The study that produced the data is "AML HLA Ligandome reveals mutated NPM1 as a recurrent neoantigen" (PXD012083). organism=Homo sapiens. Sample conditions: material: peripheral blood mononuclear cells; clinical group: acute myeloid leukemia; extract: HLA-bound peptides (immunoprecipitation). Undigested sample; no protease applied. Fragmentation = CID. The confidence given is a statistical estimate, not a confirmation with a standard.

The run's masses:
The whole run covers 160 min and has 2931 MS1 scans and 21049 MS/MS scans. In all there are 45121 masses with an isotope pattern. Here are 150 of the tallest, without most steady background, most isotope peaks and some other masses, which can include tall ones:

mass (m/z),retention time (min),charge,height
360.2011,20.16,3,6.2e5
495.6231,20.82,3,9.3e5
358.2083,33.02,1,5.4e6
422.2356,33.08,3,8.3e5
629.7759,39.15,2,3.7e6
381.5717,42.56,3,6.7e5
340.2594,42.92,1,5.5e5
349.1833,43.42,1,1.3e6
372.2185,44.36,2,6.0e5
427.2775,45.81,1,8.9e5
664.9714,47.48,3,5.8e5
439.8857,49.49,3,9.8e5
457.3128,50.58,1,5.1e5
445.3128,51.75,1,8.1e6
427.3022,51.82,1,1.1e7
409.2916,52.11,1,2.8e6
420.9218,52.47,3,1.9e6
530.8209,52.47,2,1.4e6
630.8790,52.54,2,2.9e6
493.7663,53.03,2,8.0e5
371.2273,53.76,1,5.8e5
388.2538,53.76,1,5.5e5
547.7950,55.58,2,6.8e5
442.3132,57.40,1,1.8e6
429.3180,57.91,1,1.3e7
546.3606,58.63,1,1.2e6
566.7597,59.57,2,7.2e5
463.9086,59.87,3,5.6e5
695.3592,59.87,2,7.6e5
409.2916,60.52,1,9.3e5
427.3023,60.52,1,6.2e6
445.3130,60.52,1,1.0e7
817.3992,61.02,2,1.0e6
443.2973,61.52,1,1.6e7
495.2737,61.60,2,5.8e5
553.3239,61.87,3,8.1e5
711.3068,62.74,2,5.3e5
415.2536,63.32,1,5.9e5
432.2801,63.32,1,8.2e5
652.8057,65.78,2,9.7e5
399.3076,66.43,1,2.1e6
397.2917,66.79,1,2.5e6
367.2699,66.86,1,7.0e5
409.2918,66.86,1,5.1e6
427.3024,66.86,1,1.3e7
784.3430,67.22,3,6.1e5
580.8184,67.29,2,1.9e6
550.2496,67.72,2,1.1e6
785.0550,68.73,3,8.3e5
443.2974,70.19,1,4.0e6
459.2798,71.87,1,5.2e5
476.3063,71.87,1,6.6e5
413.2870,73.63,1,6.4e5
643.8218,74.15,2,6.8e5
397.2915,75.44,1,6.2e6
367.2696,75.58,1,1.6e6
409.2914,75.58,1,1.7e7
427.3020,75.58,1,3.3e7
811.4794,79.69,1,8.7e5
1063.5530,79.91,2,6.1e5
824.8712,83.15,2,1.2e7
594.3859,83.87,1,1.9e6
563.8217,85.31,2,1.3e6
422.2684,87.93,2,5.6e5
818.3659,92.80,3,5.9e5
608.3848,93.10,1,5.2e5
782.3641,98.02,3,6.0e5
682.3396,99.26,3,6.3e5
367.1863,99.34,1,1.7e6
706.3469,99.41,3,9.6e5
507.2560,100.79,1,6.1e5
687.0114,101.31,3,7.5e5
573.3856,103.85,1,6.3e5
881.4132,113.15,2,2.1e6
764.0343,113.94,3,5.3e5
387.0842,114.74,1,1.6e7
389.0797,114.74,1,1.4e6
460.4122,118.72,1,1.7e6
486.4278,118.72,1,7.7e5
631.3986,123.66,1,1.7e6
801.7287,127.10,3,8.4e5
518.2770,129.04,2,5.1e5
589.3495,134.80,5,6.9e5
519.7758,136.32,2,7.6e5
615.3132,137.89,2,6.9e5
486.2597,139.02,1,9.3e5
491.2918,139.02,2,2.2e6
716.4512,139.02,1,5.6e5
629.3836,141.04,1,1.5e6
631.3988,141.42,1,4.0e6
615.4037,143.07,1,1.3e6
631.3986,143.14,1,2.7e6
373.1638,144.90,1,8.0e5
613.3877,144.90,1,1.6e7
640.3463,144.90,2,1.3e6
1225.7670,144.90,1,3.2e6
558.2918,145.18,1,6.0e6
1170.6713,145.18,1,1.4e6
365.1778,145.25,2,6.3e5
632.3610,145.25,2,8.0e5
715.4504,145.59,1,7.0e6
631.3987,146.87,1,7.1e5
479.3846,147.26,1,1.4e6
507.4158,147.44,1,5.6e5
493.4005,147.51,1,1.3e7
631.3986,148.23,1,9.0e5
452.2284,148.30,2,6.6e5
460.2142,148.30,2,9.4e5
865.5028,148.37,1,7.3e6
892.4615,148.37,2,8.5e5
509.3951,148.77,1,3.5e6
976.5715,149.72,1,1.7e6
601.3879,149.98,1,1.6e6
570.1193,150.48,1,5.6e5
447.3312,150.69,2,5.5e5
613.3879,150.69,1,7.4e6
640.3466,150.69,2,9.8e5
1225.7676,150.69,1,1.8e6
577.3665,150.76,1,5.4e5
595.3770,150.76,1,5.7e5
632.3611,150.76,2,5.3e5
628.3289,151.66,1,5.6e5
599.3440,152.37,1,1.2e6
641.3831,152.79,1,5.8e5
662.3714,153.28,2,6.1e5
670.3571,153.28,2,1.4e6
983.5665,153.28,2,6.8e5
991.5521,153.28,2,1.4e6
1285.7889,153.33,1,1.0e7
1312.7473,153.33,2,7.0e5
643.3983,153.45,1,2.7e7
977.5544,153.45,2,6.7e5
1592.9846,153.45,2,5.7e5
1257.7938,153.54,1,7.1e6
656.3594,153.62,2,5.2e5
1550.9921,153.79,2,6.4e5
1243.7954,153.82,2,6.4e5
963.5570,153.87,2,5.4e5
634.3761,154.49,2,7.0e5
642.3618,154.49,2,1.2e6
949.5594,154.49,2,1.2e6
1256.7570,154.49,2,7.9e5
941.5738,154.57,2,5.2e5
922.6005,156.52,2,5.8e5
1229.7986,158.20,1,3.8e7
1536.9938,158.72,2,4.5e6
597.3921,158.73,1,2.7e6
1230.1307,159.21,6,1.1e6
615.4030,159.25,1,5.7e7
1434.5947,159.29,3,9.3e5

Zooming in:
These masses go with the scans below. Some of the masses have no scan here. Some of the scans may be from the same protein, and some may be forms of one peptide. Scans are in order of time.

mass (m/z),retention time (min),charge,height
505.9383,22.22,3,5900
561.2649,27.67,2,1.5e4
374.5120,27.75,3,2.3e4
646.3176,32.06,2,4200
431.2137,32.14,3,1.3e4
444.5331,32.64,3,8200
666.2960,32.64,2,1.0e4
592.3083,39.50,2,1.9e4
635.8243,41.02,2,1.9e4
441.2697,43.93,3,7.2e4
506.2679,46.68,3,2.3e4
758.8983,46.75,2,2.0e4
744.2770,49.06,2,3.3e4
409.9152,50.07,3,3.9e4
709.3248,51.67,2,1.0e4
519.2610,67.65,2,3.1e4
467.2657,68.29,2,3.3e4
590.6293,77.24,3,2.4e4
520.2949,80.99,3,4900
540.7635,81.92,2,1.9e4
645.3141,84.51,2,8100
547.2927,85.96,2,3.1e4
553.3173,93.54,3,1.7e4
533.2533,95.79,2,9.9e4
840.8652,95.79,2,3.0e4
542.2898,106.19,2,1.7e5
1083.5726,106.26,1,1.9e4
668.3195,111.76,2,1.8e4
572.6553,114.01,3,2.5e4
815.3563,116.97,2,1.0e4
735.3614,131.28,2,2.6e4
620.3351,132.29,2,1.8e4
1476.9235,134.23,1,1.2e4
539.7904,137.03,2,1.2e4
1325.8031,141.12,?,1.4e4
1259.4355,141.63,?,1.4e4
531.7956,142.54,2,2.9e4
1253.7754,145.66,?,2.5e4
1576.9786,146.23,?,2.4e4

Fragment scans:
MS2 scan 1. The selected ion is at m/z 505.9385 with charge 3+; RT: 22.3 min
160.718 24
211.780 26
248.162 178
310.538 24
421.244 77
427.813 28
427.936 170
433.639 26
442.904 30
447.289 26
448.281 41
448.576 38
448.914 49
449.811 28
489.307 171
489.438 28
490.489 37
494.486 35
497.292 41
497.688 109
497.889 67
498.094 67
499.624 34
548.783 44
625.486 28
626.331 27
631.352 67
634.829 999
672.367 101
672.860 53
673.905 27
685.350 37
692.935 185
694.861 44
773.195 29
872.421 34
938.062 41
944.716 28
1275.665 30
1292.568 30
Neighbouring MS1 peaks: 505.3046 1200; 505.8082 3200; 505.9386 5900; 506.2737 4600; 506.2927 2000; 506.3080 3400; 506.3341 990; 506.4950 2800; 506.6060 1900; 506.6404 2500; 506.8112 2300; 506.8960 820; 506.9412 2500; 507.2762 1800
Top candidate: GDGKEPQTITQLTK, 60% / other, 40%
From: Protein FAM13C (FAM13C, Q8NE31), if the peptide is right
Fragment assignments:
m/z 248.162: y2
m/z 489.307: y4
m/z 634.829: b12 2+
m/z 672.367: y12 2+
m/z 685.350: b13 2+

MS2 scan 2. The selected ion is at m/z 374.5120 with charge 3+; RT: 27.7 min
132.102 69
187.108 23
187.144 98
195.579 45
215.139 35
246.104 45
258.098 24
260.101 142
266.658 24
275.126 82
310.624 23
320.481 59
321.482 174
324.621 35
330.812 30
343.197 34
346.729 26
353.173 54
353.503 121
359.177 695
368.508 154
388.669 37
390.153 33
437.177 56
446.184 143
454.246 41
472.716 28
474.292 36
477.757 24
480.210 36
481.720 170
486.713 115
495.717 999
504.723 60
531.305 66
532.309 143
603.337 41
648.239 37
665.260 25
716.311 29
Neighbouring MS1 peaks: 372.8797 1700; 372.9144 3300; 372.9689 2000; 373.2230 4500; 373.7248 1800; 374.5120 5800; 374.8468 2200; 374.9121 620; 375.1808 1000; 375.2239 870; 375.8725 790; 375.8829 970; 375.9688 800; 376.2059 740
Top candidate: HHDEEKDVI, 99%
From: NADPH oxidase 2 (CYBB, P04839)
Fragment assignments:
m/z 132.102: y1
m/z 195.579: b3 2+
m/z 260.101: b4 2+
m/z 275.126: b2
m/z 324.621: b5 2+
m/z 343.197: int(KDV)
m/z 368.508: precursor-H2O 3+
m/z 388.669: b6 2+
m/z 390.153: b3
m/z 437.177: b7-H2O 2+
m/z 446.184: b7 2+
m/z 474.292: y4
m/z 486.713: b8-H2O 2+
m/z 495.717: b8 2+
m/z 603.337: y5
m/z 648.239: b5

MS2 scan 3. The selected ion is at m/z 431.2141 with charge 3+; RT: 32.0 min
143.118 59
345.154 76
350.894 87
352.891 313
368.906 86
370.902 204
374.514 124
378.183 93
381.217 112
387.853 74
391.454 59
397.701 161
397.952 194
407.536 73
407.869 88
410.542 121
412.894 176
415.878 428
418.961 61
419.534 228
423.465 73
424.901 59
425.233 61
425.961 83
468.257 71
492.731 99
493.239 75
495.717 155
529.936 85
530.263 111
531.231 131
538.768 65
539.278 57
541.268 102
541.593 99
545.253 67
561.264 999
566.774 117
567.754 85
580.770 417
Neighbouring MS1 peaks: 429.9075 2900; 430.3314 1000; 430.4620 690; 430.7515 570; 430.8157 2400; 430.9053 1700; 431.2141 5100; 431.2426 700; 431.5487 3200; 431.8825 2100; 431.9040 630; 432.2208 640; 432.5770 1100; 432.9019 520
Compared with scan 2, this peptide measures about 170.11 Da heavier. Shifted by that mass, divided by the ion's charge: that scan's b4 2+ to 345.154 (b6 2+ here), b7 2+ to 531.231 (b9 2+ here), b8 2+ to 580.770 (b10 2+ here).
Top candidate: AVHHDEEKDVI, 99%
From: NADPH oxidase 2 (CYBB, P04839)
Fragment assignments:
m/z 143.118: a2
m/z 345.154: b6 2+
m/z 374.514: y9 3+
m/z 407.536: y10 3+
m/z 407.869: y10 3+ 13C
m/z 492.731: y8 2+
m/z 531.231: b9 2+
m/z 561.264: y9 2+
m/z 580.770: b10 2+

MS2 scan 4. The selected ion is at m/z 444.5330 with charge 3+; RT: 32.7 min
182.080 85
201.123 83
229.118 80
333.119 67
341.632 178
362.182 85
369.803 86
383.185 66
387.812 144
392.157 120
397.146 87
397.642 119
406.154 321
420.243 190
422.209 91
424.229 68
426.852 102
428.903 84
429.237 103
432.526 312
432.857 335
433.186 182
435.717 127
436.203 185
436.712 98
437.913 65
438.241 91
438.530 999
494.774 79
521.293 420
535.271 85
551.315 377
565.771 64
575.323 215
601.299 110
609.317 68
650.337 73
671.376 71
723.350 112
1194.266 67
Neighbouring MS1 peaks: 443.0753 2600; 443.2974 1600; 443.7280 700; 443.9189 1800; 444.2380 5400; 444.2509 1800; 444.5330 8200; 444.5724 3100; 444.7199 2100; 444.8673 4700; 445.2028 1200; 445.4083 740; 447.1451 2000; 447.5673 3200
Top candidate: WHDQDETSSVK, 90%
From: La-related protein 1 (LARP1, Q6PKG0)
Fragment assignments:
m/z 333.119: b5-NH3 2+
m/z 341.632: b5 2+
m/z 383.185: y7 2+
m/z 397.146: b6-H2O 2+
m/z 397.642: b6-NH3 2+
m/z 406.154: b6 2+
m/z 420.243: y4
m/z 438.530: precursor-H2O 3+
m/z 521.293: y5
m/z 650.337: y6

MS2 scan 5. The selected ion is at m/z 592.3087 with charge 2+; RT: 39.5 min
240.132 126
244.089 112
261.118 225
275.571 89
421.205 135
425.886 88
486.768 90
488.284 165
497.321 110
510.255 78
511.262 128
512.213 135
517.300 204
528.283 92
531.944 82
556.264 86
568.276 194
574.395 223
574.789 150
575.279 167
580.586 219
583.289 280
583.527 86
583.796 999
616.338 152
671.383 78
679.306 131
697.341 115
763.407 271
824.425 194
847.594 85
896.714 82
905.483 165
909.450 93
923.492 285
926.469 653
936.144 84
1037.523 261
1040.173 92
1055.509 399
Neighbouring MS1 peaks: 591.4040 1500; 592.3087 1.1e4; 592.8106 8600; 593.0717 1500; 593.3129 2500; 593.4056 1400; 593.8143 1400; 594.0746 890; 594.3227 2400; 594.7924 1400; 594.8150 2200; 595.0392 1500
Top candidate: KEYFQKVNQ, 99%
From: Thioredoxin-dependent peroxide reductase, mitochondrial (PRDX3, P30048)
Fragment assignments:
m/z 240.132: b2-H2O
m/z 244.089: y2-NH3
m/z 261.118: y2
m/z 421.205: b3
m/z 488.284: y4
m/z 568.276: b4
m/z 583.796: precursor-NH3 2+
m/z 616.338: y5
m/z 679.306: b5-NH3
m/z 763.407: y6
m/z 824.425: b6
m/z 905.483: b7-H2O
m/z 909.450: y7-NH3
m/z 923.492: b7
m/z 926.469: y7
m/z 1037.523: b8
m/z 1055.509: y8

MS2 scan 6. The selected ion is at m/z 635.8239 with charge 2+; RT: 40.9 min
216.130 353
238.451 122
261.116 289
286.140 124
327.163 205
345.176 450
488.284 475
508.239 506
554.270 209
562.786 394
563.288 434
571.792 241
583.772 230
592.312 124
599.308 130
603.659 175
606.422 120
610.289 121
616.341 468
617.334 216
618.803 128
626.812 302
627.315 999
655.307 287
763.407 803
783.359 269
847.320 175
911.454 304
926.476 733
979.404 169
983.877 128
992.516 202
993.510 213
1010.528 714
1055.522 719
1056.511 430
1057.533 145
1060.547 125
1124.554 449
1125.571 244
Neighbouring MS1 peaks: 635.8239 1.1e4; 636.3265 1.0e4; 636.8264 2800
Compared with scan 5, the neutral mass is about 87.03 Da heavier. Recurring here: that scan's y2, y4, y5, y6, y7 and y8. Moved by the same mass: scan 5's b3 to 508.239 (b4 here), b4 to 655.307 (b5 here), b6 to 911.454 (b7 here), b7 to 1010.528 (b8 here), b8 to 1124.554 (b9 here).
Top candidate: SKEYFQKVNQ, 99%
From: Thioredoxin-dependent peroxide reductase, mitochondrial (PRDX3, P30048)
Fragment assignments:
m/z 216.130: b2
m/z 261.116: y2
m/z 327.163: b3-H2O
m/z 345.176: b3
m/z 488.284: y4
m/z 508.239: b4
m/z 554.270: b9-NH3 2+
m/z 562.786: b9 2+
m/z 563.288: b9 2+ 13C
m/z 592.312: y9 2+
m/z 599.308: y5-NH3
m/z 616.341: y5
m/z 626.812: precursor-H2O 2+
m/z 627.315: precursor-NH3 2+
m/z 655.307: b5
m/z 763.407: y6
m/z 783.359: b6
m/z 911.454: b7
m/z 926.476: y7
m/z 992.516: b8-H2O
m/z 993.510: b8-NH3
m/z 1010.528: b8
m/z 1055.522: y8
m/z 1124.554: b9

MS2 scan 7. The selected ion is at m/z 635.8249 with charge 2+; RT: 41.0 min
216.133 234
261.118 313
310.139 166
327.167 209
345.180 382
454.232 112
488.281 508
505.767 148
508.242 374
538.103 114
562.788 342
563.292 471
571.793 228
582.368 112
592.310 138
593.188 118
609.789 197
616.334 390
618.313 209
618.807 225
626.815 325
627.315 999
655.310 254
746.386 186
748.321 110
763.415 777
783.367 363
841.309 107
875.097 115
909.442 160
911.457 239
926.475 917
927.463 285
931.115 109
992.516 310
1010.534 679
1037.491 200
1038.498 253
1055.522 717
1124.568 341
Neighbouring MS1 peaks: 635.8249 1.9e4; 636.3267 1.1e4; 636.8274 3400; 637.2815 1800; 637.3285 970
The same precursor as scan 6 and at about the same time. The peaks in common include scan 6's b9 2+, y2, y4, y5, y6, y7, y8 and y9 2+.
Top candidate: SKEYFQKVNQ, 99%
From: Thioredoxin-dependent peroxide reductase, mitochondrial (PRDX3, P30048)
Fragment assignments:
m/z 216.133: b2
m/z 261.118: y2
m/z 327.167: b3-H2O
m/z 345.180: b3
m/z 488.281: y4
m/z 505.767: b8 2+
m/z 508.242: b4
m/z 562.788: b9 2+
m/z 563.292: b9 2+ 13C
m/z 592.310: y9 2+
m/z 616.334: y5
m/z 626.815: precursor-H2O 2+
m/z 627.315: precursor-NH3 2+
m/z 655.310: b5
m/z 746.386: y6-NH3
m/z 763.415: y6
m/z 783.367: b6
m/z 909.442: y7-NH3
m/z 911.457: b7
m/z 926.475: y7
m/z 992.516: b8-H2O
m/z 1010.534: b8
m/z 1037.491: y8-H2O
m/z 1038.498: y8-NH3
m/z 1055.522: y8
m/z 1124.568: b9

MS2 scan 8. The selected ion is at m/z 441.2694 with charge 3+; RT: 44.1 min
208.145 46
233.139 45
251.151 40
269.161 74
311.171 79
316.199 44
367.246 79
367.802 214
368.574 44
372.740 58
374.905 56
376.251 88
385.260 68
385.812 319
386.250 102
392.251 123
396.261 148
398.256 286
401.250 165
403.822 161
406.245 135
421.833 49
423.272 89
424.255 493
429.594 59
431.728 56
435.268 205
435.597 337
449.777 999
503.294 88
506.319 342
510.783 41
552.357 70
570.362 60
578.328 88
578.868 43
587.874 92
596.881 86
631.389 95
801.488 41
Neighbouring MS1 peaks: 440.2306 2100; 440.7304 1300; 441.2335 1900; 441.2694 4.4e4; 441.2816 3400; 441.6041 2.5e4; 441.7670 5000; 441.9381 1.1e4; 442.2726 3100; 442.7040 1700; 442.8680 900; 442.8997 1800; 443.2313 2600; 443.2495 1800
Top candidate: [Gln->pyro-Glu]-QAKIPGLKRKAE, 99%
From: Reticulon-4 (RTN4, Q9NQC3)
Fragment assignments:
m/z 311.171: b3
m/z 316.199: y5 2+
m/z 372.740: y6 2+
m/z 396.261: a4
m/z 401.250: y7 2+
m/z 406.245: b4-H2O
m/z 424.255: b4
m/z 435.268: precursor-H2O 3+
m/z 435.597: precursor-NH3 3+
m/z 449.777: y8 2+
m/z 503.294: y4
m/z 506.319: y9 2+
m/z 552.357: b10 2+
m/z 570.362: y10 2+
m/z 578.328: b6
m/z 578.868: b11-H2O 2+
m/z 587.874: b11 2+
m/z 596.881: y11-H2O 2+
m/z 631.389: y5
m/z 801.488: y7

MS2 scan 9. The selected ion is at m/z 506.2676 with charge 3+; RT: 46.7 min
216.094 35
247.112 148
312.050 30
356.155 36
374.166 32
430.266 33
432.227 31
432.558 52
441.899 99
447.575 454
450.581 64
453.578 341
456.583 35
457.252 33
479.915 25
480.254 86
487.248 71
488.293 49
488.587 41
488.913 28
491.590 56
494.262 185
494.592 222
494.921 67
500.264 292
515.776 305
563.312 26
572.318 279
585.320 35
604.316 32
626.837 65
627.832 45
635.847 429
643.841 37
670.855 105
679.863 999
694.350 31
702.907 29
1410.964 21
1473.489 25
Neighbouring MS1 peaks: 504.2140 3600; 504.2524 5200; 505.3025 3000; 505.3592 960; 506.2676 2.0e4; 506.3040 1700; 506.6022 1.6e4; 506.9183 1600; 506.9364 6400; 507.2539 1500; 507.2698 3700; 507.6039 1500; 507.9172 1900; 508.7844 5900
Top candidate: SASQLARAQKQTPM, 99%
From: Heterochromatin protein 1-binding protein 3 (HP1BP3, Q5SSJ5)
Fragment assignments:
m/z 247.112: y2
m/z 356.155: b4-H2O
m/z 374.166: b4
m/z 453.578: y12 3+
m/z 457.252: b9 2+
m/z 480.254: y8 2+
m/z 487.248: b5
m/z 500.264: precursor-H2O 3+
m/z 515.776: y9 2+
m/z 563.312: y10-H2O 2+
m/z 572.318: y10 2+
m/z 585.320: b11 2+
m/z 604.316: y5
m/z 626.837: b12-H2O 2+
m/z 627.832: y11-NH3 2+
m/z 635.847: b12 2+
m/z 670.855: y12-H2O 2+
m/z 679.863: y12 2+

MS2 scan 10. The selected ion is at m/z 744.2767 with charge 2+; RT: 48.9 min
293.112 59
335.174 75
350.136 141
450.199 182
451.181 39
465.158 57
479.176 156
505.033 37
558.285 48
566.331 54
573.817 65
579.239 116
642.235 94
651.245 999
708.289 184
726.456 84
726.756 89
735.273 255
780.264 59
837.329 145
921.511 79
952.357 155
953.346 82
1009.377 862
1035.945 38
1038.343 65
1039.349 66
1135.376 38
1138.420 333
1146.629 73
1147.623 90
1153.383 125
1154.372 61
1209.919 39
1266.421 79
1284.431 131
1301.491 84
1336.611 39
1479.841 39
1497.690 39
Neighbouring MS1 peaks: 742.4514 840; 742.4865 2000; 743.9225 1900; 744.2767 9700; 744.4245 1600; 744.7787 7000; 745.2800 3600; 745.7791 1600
Top candidate: GEYEGDEEEDMGK, 99%
From: Zinc finger CCCH domain-containing protein 4 (ZC3H4, Q9UPT8)
Fragment assignments:
m/z 293.112: int(EY)
m/z 335.174: y3
m/z 350.136: b3
m/z 450.199: y4
m/z 451.181: a4
m/z 465.158: int(YEGD)
m/z 479.176: b4
m/z 579.239: y5
m/z 642.235: y11-H2O 2+
m/z 651.245: y11 2+
m/z 708.289: y6
m/z 735.273: precursor-H2O 2+
m/z 780.264: b7
m/z 837.329: y7
m/z 952.357: y8
m/z 1009.377: y9
m/z 1038.343: b9
m/z 1039.349: b9 13C
m/z 1135.376: b10-H2O
m/z 1138.420: y10
m/z 1153.383: b10
m/z 1266.421: b11-H2O
m/z 1284.431: b11
m/z 1301.491: y11

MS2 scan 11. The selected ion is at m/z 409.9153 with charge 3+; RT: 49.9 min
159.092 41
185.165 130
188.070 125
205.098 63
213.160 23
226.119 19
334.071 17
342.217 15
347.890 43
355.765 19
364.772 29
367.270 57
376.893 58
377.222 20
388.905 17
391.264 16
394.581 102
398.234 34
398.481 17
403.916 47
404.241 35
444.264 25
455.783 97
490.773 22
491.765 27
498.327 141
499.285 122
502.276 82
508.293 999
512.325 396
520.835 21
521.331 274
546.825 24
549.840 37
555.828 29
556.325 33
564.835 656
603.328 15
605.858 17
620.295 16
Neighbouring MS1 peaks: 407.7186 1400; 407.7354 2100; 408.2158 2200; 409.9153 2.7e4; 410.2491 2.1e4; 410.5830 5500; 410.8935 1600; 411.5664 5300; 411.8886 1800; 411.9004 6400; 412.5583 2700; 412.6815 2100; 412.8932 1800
Top candidate: VIQRKRELW, 99%
From: Protein PET100 homolog, mitochondrial (PET100, P0DJ07)
Fragment assignments:
m/z 159.092: imm(W)
m/z 185.165: a2
m/z 205.098: y1
m/z 213.160: b2
m/z 376.893: y8 3+
m/z 391.264: b6 2+
m/z 403.916: precursor-H2O 3+
m/z 404.241: precursor-NH3 3+
m/z 444.264: y6 2+
m/z 455.783: b7 2+
m/z 499.285: y7-H2O 2+
m/z 508.293: y7 2+
m/z 512.325: b8 2+
m/z 555.828: y8-H2O 2+
m/z 556.325: y8-NH3 2+
m/z 564.835: y8 2+
m/z 603.328: y4

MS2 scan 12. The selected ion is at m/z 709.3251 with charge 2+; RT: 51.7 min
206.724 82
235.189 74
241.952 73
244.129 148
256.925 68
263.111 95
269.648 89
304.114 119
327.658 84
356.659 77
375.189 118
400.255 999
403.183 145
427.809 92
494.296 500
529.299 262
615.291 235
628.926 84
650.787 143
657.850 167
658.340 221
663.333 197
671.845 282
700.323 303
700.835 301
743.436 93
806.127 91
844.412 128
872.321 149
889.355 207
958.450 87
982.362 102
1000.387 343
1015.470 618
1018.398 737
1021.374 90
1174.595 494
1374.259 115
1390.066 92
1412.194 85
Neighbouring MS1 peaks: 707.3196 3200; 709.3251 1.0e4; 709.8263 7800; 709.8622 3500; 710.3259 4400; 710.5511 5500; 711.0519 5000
Top candidate: STDVGNDAEEPKGV, 99%
From: Target of Myb1 membrane trafficking protein (TOM1, O60784)
Fragment assignments:
m/z 304.114: b3
m/z 375.189: a4
m/z 400.255: y4
m/z 403.183: b4
m/z 529.299: y5
m/z 615.291: y12 2+
m/z 650.787: b13 2+
m/z 658.340: y6
m/z 700.323: precursor-H2O 2+
m/z 844.412: y8
m/z 872.321: b9-NH3
m/z 889.355: b9
m/z 958.450: y9
m/z 1000.387: b10-H2O
m/z 1015.470: y10
m/z 1018.398: b10

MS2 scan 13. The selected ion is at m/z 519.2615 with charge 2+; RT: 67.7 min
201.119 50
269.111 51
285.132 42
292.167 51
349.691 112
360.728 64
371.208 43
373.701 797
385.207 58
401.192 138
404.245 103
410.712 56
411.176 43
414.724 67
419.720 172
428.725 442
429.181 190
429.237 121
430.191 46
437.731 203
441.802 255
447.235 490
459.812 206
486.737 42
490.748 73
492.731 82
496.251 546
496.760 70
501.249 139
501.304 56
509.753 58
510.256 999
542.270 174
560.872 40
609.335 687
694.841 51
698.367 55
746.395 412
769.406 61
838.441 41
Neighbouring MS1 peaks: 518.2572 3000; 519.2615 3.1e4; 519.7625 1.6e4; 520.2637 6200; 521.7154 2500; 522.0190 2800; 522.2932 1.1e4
Top candidate: GSFHIRASY, 99%
From: Vacuolar protein sorting-associated protein 16 homolog (VPS16, Q9H269)
Fragment assignments:
m/z 269.111: y2
m/z 285.132: int(FH)
m/z 349.691: b6 2+
m/z 373.701: y6 2+
m/z 385.207: b7 2+
m/z 401.192: a4
m/z 411.176: b4-H2O
m/z 419.720: b8-H2O 2+
m/z 428.725: b8 2+
m/z 429.181: b4
m/z 447.235: y7 2+
m/z 490.748: y8 2+
m/z 496.251: y4
m/z 510.256: precursor-H2O 2+
m/z 542.270: b5
m/z 609.335: y5
m/z 698.367: b6
m/z 746.395: y6
m/z 769.406: b7
m/z 838.441: b8-H2O

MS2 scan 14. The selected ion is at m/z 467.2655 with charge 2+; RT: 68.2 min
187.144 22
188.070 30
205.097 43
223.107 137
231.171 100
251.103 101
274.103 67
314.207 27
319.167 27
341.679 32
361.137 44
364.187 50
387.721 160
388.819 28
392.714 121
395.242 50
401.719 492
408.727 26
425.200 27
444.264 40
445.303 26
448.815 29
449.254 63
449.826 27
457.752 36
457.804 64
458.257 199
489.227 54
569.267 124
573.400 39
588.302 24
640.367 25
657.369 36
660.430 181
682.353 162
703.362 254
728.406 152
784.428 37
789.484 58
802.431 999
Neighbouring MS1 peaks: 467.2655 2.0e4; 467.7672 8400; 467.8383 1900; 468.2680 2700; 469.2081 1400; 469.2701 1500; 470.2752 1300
Top candidate: SGESKTLVL, 99%
From: Nucleolin (NCL, P19338)
Fragment assignments:
m/z 231.171: y2
m/z 274.103: b3
m/z 314.207: int(TLV)
m/z 361.137: b4
m/z 392.714: b8-H2O 2+
m/z 395.242: y7 2+
m/z 401.719: b8 2+
m/z 445.303: y4
m/z 458.257: precursor-H2O 2+
m/z 489.227: b5
m/z 573.400: y5
m/z 660.430: y6
m/z 703.362: b7
m/z 784.428: b8-H2O
m/z 802.431: b8

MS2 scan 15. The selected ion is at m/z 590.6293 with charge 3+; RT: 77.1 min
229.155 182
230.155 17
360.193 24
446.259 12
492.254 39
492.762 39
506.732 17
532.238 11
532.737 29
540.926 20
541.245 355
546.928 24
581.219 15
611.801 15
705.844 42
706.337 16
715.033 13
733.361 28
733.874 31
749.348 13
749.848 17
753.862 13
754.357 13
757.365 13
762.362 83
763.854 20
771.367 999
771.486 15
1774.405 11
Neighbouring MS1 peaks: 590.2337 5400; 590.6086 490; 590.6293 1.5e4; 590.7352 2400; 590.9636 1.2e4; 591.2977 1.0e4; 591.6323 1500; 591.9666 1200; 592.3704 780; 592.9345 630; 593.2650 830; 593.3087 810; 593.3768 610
Top candidate: unassigned

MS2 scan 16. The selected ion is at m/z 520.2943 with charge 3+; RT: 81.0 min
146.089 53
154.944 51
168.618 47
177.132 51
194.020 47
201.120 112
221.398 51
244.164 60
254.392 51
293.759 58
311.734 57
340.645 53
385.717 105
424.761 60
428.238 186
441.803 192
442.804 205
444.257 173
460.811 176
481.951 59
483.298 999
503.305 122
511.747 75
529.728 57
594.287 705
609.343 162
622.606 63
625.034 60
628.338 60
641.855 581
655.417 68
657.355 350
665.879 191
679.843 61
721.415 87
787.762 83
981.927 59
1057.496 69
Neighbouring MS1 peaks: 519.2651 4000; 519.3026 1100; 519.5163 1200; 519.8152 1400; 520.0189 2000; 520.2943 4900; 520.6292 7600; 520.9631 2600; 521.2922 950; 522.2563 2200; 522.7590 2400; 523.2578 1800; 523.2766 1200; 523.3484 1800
Top candidate: DIIHDPGRGAPLAKV, 90%
From: Large ribosomal subunit protein uL2 (RPL8, P62917)
Fragment assignments:
m/z 201.120: a2
m/z 444.257: y13 3+
m/z 481.951: y14 3+
m/z 483.298: y10 2+
m/z 594.287: b5
m/z 609.343: y12 2+
m/z 655.417: y7
m/z 657.355: b13 2+
m/z 665.879: y13 2+

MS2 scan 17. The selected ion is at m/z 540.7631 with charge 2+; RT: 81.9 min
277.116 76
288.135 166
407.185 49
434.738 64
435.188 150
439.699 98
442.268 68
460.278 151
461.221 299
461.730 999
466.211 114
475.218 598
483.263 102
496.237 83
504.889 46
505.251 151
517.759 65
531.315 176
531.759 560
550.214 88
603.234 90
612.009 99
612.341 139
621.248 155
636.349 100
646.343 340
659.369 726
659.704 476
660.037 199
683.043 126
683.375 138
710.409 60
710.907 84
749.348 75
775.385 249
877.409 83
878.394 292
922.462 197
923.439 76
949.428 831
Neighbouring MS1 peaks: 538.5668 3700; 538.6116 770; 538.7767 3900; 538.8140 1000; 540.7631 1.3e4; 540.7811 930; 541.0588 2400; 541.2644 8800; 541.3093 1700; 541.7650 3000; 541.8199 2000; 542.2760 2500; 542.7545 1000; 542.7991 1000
Top candidate: ASFEDAKEAL, 99%
From: Nucleolin (NCL, P19338)
Fragment assignments:
m/z 277.116: int(FE)
m/z 288.135: b3-H2O
m/z 435.188: b4
m/z 439.699: b8 2+
m/z 442.268: y4-H2O
m/z 460.278: y4
m/z 461.730: y8 2+
m/z 466.211: b9-H2O 2+
m/z 475.218: b9 2+
m/z 496.237: y9-H2O 2+
m/z 505.251: y9 2+
m/z 531.315: y5
m/z 531.759: precursor-H2O 2+
m/z 550.214: b5
m/z 621.248: b6
m/z 646.343: y6
m/z 749.348: b7
m/z 775.385: y7
m/z 878.394: b8
m/z 922.462: y8
m/z 949.428: b9

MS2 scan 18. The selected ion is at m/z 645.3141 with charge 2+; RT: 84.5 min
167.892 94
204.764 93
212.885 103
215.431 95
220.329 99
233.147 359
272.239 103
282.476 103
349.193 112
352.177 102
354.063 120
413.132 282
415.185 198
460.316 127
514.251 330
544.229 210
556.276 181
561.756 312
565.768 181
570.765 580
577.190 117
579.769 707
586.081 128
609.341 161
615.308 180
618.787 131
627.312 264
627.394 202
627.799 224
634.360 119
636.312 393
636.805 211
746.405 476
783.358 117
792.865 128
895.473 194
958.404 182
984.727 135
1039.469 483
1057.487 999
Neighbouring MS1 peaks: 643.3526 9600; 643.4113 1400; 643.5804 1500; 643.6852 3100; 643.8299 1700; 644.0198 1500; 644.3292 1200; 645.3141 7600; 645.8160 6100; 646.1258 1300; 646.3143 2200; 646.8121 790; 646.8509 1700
Top candidate: EDGEIDGNKVTL, 85% / other, 15%
From: Nucleolin (NCL, P19338)
Fragment assignments:
m/z 233.147: y2
m/z 413.132: b4-H2O
m/z 415.185: int(DGEI)
m/z 460.316: y4
m/z 544.229: b5
m/z 570.765: b11-H2O 2+
m/z 579.769: b11 2+
m/z 636.312: precursor-H2O 2+
m/z 636.805: precursor-NH3 2+
m/z 746.405: y7
m/z 958.404: b9
m/z 1039.469: b10-H2O
m/z 1057.487: b10

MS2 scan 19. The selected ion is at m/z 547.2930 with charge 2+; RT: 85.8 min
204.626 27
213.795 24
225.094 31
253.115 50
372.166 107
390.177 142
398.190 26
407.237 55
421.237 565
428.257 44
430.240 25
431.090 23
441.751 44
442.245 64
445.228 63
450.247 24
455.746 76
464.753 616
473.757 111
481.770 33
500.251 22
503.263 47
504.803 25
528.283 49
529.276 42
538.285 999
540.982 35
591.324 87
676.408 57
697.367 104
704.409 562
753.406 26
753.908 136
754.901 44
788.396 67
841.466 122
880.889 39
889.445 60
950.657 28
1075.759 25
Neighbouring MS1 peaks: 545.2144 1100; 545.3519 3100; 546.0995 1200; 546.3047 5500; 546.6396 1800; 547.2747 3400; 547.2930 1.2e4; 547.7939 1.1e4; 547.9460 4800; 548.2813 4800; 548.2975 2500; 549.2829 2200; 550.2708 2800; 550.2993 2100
Top candidate: RSLAYIHSF, 99%
From: Glycogen synthase kinase-3 beta (GSK3B, P49841)
Fragment assignments:
m/z 253.115: y2
m/z 372.166: y3-H2O
m/z 390.177: y3
m/z 421.237: b7 2+
m/z 428.257: b4
m/z 455.746: b8-H2O 2+
m/z 464.753: b8 2+
m/z 503.263: y4
m/z 538.285: precursor-H2O 2+
m/z 591.324: b5
m/z 704.409: b6
m/z 841.466: b7

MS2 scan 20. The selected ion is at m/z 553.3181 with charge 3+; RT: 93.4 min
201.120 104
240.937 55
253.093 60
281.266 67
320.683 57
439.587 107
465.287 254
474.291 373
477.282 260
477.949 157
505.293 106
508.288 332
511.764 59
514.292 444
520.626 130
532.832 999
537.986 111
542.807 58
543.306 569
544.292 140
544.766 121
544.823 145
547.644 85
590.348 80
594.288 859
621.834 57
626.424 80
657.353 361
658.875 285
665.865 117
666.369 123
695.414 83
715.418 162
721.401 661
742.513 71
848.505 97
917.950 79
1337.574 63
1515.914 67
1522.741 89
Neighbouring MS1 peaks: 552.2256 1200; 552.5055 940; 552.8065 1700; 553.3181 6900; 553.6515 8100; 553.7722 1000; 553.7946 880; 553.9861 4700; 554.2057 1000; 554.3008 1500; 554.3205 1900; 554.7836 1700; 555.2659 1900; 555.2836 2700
Compared with scan 16, this peptide measures about 99.07 Da heavier. Recurring here: scan 16's b5 and b13 2+. Shifted by that mass, divided by the ion's charge: scan 16's y10 2+ to 532.832 (y11 2+ here), y12 2+ to 658.875 (y13 2+ here), y13 2+ to 715.418 (y14 2+ here), y13 3+ to 477.282 (y14 3+ here).
Top candidate: DIIHDPGRGAPLAKVV, 99%
From: Large ribosomal subunit protein uL2 (RPL8, P62917)
Fragment assignments:
m/z 201.120: a2
m/z 253.093: int(HD)
m/z 439.587: y13 3+
m/z 477.282: y14 3+
m/z 532.832: y11 2+
m/z 547.644: precursor-NH3 3+
m/z 590.348: y12 2+
m/z 594.288: b5
m/z 621.834: b12 2+
m/z 626.424: y6
m/z 657.353: b13 2+
m/z 658.875: y13 2+
m/z 715.418: y14 2+
m/z 721.401: b14 2+

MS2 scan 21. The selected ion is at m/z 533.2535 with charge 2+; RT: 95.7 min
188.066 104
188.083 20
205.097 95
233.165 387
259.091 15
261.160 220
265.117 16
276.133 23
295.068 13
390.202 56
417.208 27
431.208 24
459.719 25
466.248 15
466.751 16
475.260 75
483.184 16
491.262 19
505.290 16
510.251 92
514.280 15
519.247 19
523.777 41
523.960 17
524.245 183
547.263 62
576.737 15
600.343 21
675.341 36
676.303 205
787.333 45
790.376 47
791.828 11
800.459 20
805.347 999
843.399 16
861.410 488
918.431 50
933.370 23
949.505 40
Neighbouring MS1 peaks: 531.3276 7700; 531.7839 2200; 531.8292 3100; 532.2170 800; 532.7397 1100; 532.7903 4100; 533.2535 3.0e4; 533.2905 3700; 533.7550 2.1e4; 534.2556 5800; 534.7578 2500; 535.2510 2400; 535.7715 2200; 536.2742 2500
Top candidate: FLEERDAW, 99%
From: Pleckstrin (PLEK, P08567)
Fragment assignments:
m/z 205.097: y1
m/z 233.165: a2
m/z 259.091: int(EE)
m/z 261.160: b2
m/z 276.133: y2
m/z 390.202: b3
m/z 431.208: b7 2+
m/z 459.719: y7 2+
m/z 519.247: b4
m/z 524.245: precursor-H2O 2+
m/z 547.263: y4
m/z 675.341: b5
m/z 676.303: y5
m/z 787.333: y6-H2O
m/z 790.376: b6
m/z 805.347: y6
m/z 843.399: b7-H2O
m/z 861.410: b7
m/z 918.431: y7

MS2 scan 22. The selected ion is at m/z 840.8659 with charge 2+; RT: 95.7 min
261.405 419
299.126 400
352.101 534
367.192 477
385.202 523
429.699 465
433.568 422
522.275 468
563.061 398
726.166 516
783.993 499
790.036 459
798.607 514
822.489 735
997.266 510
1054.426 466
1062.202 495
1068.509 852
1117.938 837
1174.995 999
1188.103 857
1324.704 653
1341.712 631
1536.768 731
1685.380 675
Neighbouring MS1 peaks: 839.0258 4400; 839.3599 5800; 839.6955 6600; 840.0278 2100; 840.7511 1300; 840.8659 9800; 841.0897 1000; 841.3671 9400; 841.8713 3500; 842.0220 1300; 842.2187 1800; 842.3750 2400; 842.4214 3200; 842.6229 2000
Top candidate: no confident match

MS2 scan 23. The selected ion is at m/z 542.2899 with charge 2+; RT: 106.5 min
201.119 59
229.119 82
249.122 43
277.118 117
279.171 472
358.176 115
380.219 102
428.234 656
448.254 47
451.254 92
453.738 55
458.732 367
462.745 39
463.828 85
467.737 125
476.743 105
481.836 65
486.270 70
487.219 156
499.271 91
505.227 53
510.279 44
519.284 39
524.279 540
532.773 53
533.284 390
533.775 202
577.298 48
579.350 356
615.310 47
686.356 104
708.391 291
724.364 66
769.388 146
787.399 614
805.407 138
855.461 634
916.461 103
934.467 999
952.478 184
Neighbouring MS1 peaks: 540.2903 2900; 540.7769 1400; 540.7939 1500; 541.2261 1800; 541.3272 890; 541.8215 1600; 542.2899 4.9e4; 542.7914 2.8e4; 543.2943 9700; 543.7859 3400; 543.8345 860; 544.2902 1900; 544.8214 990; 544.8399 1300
Top candidate: EVFEKATFI, 99%
From: Nucleolin (NCL, P19338)
Fragment assignments:
m/z 229.119: b2
m/z 249.122: int(TF)
m/z 277.118: int(FE)
m/z 279.171: y2
m/z 358.176: b3-H2O
m/z 380.219: y3
m/z 428.234: y7 2+
m/z 448.254: int(KATF)
m/z 451.254: y4
m/z 467.737: b8-H2O 2+
m/z 476.743: b8 2+
m/z 487.219: b4-H2O
m/z 505.227: b4
m/z 533.284: precursor-H2O 2+
m/z 533.775: precursor-NH3 2+
m/z 579.350: y5
m/z 615.310: b5-H2O
m/z 686.356: b6-H2O
m/z 708.391: y6
m/z 787.399: b7-H2O
m/z 805.407: b7
m/z 855.461: y7
m/z 934.467: b8-H2O
m/z 952.478: b8

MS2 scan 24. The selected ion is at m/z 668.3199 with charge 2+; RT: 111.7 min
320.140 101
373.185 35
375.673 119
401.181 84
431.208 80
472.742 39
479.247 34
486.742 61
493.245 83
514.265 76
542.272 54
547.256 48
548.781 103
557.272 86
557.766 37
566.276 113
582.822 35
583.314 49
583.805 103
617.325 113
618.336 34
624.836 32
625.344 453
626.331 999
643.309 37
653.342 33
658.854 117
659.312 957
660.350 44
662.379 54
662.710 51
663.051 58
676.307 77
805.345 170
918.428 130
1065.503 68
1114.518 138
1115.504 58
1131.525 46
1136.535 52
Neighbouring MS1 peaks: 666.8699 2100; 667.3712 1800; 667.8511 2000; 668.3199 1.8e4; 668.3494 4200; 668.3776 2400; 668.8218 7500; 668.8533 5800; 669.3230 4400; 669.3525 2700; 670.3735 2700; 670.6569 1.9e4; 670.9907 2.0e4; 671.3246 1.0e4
Against scan 21, the neutral mass is about 270.13 Da heavier. Shared peaks include scan 21's y4, y5, y6 and y7. Shifted by that mass, divided by the ion's charge: that scan's b7 to 1131.525 (b10 here), b7 2+ to 566.276 (b10 2+ here).
Top candidate: QAAFLEERDAW, 99%
From: Pleckstrin (PLEK, P08567)
Fragment assignments:
m/z 401.181: b4-NH3
m/z 514.265: b5-NH3
m/z 547.256: y4
m/z 557.272: b10-H2O 2+
m/z 557.766: b10-NH3 2+
m/z 566.276: b10 2+
m/z 643.309: b6-NH3
m/z 659.312: precursor-H2O 2+
m/z 676.307: y5
m/z 805.345: y6
m/z 918.428: y7
m/z 1065.503: y8
m/z 1114.518: b10-NH3
m/z 1131.525: b10
m/z 1136.535: y9

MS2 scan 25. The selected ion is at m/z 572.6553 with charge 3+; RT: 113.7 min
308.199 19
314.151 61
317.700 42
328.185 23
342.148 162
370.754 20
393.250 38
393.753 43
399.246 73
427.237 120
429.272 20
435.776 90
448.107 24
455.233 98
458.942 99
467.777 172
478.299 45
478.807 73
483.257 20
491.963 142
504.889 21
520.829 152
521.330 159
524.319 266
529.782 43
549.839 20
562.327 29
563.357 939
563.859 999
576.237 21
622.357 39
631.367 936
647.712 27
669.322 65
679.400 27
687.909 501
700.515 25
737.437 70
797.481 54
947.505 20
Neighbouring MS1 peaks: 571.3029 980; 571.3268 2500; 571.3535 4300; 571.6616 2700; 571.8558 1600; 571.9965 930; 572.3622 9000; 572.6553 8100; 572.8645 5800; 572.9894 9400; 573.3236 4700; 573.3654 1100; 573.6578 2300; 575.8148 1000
Top candidate: [Gln->pyro-Glu]-QMVIDVLHPGKATVPK, 90%
From: Small ribosomal subunit protein eS24 (RPS24, P62847)
Fragment assignments:
m/z 314.151: a3
m/z 328.185: int(VID)
m/z 342.148: b3
m/z 399.246: y8 2+
m/z 427.237: a4
m/z 455.233: b4
m/z 458.942: y13 3+
m/z 467.777: y9 2+
m/z 491.963: y14 3+
m/z 524.319: y10 2+
m/z 622.357: y12-H2O 2+
m/z 631.367: y12 2+
m/z 669.322: b6
m/z 679.400: y13-NH3 2+
m/z 687.909: y13 2+
m/z 737.437: y14 2+
m/z 797.481: y8

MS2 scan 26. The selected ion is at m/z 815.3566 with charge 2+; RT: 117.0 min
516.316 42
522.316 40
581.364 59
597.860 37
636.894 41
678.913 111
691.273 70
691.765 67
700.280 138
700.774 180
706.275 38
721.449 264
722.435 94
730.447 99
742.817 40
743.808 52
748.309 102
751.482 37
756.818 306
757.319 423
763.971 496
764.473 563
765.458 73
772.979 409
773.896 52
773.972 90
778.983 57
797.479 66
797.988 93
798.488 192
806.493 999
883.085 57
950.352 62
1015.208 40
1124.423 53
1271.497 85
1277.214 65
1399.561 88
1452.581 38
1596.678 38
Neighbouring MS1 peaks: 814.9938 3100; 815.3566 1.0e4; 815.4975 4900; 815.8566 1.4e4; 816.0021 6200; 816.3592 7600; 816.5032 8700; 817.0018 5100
Top candidate: YFHEEDESSFQLV, 99%
From: Eukaryotic translation initiation factor 3 subunit D (EIF3D, O15371)
Fragment assignments:
m/z 691.273: b11-H2O 2+
m/z 691.765: b11-NH3 2+
m/z 700.280: b11 2+
m/z 706.275: b5
m/z 748.309: b12-NH3 2+
m/z 756.818: b12 2+
m/z 757.319: b12 2+ 13C
m/z 950.352: b7
m/z 1124.423: b9
m/z 1271.497: b10
m/z 1399.561: b11

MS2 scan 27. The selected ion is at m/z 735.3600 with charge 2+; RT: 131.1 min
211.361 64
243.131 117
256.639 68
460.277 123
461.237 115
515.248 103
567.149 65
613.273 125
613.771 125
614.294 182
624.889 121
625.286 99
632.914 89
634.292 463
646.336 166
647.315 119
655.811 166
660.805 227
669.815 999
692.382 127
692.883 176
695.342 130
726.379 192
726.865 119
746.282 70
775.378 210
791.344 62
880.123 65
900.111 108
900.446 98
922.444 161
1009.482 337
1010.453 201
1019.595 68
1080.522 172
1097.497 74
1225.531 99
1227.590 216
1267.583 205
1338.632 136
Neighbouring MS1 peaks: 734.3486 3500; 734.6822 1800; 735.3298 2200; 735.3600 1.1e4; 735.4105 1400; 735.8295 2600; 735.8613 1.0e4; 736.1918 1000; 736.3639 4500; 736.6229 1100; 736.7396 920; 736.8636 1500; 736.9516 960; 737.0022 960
Against scan 17, this peptide measures about 389.19 Da heavier. Shared peaks include that scan's y4, y6, y7 and y8. Moved by the same mass, divided by the ion's charge: scan 17's b6 to 1010.453 (b9 here), b8 to 1267.583 (b11 here), b8 2+ to 634.292 (b11 2+ here), b9 to 1338.632 (b12 here), b9 2+ to 669.815 (b12 2+ here).
Top candidate: IEFASFEDAKEAL, 99%
From: Nucleolin (NCL, P19338)
Fragment assignments:
m/z 243.131: b2
m/z 460.277: y4
m/z 461.237: b4
m/z 614.294: y11 2+
m/z 625.286: b11-H2O 2+
m/z 634.292: b11 2+
m/z 646.336: y6
m/z 660.805: b12-H2O 2+
m/z 669.815: b12 2+
m/z 695.342: b6
m/z 775.378: y7
m/z 922.444: y8
m/z 1009.482: y9
m/z 1010.453: b9
m/z 1080.522: y10
m/z 1227.590: y11
m/z 1267.583: b11
m/z 1338.632: b12

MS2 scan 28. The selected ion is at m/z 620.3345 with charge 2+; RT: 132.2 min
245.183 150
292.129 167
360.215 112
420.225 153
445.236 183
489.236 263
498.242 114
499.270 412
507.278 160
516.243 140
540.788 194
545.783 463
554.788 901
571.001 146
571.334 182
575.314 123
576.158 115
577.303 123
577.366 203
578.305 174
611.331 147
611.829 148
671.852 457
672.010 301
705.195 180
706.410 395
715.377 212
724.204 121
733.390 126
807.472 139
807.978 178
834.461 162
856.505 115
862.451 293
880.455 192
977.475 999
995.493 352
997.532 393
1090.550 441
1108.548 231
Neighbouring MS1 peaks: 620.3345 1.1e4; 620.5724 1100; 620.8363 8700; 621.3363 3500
Top candidate: EIYQKAFDLI, 99%
From: Importin subunit alpha-5 (KPNA1, P52294) (or a close relative)
Fragment assignments:
m/z 245.183: y2
m/z 292.129: int(YQ)
m/z 360.215: y3
m/z 420.225: int(YQK)
m/z 489.236: b8-H2O 2+
m/z 498.242: b8 2+
m/z 499.270: y8 2+
m/z 507.278: y4
m/z 516.243: b4-H2O
m/z 545.783: b9-H2O 2+
m/z 554.788: b9 2+
m/z 611.331: precursor-H2O 2+
m/z 611.829: precursor-NH3 2+
m/z 706.410: y6
m/z 715.377: b6-H2O
m/z 733.390: b6
m/z 834.461: y7
m/z 862.451: b7-H2O
m/z 880.455: b7
m/z 977.475: b8-H2O
m/z 995.493: b8
m/z 997.532: y8
m/z 1090.550: b9-H2O
m/z 1108.548: b9

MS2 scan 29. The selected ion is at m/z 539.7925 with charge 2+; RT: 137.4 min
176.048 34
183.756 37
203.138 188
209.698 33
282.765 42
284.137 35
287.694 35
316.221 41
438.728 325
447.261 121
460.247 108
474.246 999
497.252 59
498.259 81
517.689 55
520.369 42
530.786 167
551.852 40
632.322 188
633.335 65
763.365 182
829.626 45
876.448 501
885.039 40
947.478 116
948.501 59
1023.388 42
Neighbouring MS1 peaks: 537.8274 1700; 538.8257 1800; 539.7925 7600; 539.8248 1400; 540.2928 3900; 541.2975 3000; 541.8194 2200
Top candidate: KM[Oxidation]VAWMIAL, 99%
From: NADPH oxidase 2 (CYBB, P04839)
Fragment assignments:
m/z 203.138: y2
m/z 316.221: y3
m/z 438.728: b7 2+
m/z 447.261: y4
m/z 474.246: b8 2+
m/z 530.786: precursor-H2O 2+
m/z 632.322: b5
m/z 633.335: y5
m/z 763.365: b6
m/z 876.448: b7
m/z 947.478: b8

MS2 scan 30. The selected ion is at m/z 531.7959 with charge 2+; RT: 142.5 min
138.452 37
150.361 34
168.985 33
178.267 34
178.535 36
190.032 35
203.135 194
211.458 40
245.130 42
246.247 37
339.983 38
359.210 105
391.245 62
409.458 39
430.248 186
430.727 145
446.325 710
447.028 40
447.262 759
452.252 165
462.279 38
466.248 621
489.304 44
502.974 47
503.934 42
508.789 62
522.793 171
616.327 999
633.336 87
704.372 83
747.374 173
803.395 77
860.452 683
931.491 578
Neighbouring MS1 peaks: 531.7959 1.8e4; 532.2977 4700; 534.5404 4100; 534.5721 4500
Relative to scan 29, the neutral mass is about 15.99 Da lighter. Recurring here: that scan's y4 and y5. Shifted by that mass, divided by the ion's charge: scan 29's b5 to 616.327, b6 to 747.374, b7 to 860.452, b7 2+ to 430.727, b8 to 931.491.
Top candidate: KMVAWMIAL, 99%
From: NADPH oxidase 2 (CYBB, P04839)
Fragment assignments:
m/z 245.130: int(MI)
m/z 359.210: b3
m/z 430.248: b4
m/z 430.727: b7 2+
m/z 447.262: y4
m/z 466.248: b8 2+
m/z 522.793: precursor-H2O 2+
m/z 616.327: b5
m/z 633.336: y5
m/z 704.372: y6
m/z 747.374: b6
m/z 860.452: b7
m/z 931.491: b8

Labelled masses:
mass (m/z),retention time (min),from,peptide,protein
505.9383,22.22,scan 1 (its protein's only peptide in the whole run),GDGKEPQTITQLTK (uncertain),"FAM13C, if the peptide is right (rests on one peptide)"
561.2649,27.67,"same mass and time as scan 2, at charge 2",HHDEEKDVI,CYBB
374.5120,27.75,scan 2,HHDEEKDVI,CYBB
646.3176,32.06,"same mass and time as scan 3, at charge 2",AVHHDEEKDVI,CYBB
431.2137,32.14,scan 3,AVHHDEEKDVI,CYBB
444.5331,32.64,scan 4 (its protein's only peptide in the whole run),WHDQDETSSVK,LARP1 (rests on one peptide)
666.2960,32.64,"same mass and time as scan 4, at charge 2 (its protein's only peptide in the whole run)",WHDQDETSSVK,LARP1 (rests on one peptide)
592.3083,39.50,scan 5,KEYFQKVNQ,PRDX3
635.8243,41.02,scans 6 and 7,SKEYFQKVNQ,PRDX3
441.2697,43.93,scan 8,[Gln->pyro-Glu]-QAKIPGLKRKAE,RTN4
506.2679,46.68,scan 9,SASQLARAQKQTPM,HP1BP3
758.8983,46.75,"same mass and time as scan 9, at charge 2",SASQLARAQKQTPM,HP1BP3
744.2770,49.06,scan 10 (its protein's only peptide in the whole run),GEYEGDEEEDMGK,ZC3H4 (rests on one peptide)
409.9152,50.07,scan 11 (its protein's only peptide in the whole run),VIQRKRELW,PET100 (rests on one peptide)
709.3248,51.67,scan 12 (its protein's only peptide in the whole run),STDVGNDAEEPKGV,TOM1 (rests on one peptide)
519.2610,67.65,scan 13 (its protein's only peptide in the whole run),GSFHIRASY,VPS16 (rests on one peptide)
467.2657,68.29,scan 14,SGESKTLVL,NCL
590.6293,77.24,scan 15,not assigned,-
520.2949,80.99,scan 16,DIIHDPGRGAPLAKV,RPL8
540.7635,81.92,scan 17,ASFEDAKEAL,NCL
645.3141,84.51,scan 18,EDGEIDGNKVTL,NCL
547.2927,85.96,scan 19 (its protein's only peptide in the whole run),RSLAYIHSF,GSK3B (rests on one peptide)
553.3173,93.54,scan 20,DIIHDPGRGAPLAKVV,RPL8
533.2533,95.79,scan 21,FLEERDAW,PLEK
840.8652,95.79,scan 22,not assigned,-
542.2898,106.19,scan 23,EVFEKATFI,NCL
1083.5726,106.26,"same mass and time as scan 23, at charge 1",EVFEKATFI,NCL
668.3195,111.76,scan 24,QAAFLEERDAW,PLEK
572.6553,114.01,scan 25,[Gln->pyro-Glu]-QMVIDVLHPGKATVPK,RPS24
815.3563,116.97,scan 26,YFHEEDESSFQLV,EIF3D
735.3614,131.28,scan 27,IEFASFEDAKEAL,NCL
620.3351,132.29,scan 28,EIYQKAFDLI,KPNA1 (or a close relative)
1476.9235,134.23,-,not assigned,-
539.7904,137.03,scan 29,KM[Oxidation]VAWMIAL,CYBB
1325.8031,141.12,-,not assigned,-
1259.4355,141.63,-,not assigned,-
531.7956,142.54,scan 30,KMVAWMIAL,CYBB
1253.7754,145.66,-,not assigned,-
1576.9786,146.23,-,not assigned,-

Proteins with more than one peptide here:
- Scans 2, 3, 29 and 30: 3 peptides of NADPH oxidase 2 (CYBB, P04839). These scans cover residues 102-110 and 492-502 of its 570 residues.
- Scans 5, 6 and 7: 2 peptides of Thioredoxin-dependent peroxide reductase, mitochondrial (PRDX3, P30048). These scans cover residues 247-256 of its 256 residues.
- Scans 14, 17, 18, 23 and 27: 5 peptides of Nucleolin (NCL, P19338). These scans cover residues 482-490, 504-512, 528-540 and 631-642 of its 710 residues.
- Scans 16 and 20: 2 peptides of Large ribosomal subunit protein uL2 (RPL8, P62917). These scans cover residues 47-62 of its 257 residues.
- Scans 21 and 24: 2 peptides of Pleckstrin (PLEK, P08567). These scans cover residues 82-92 of its 350 residues.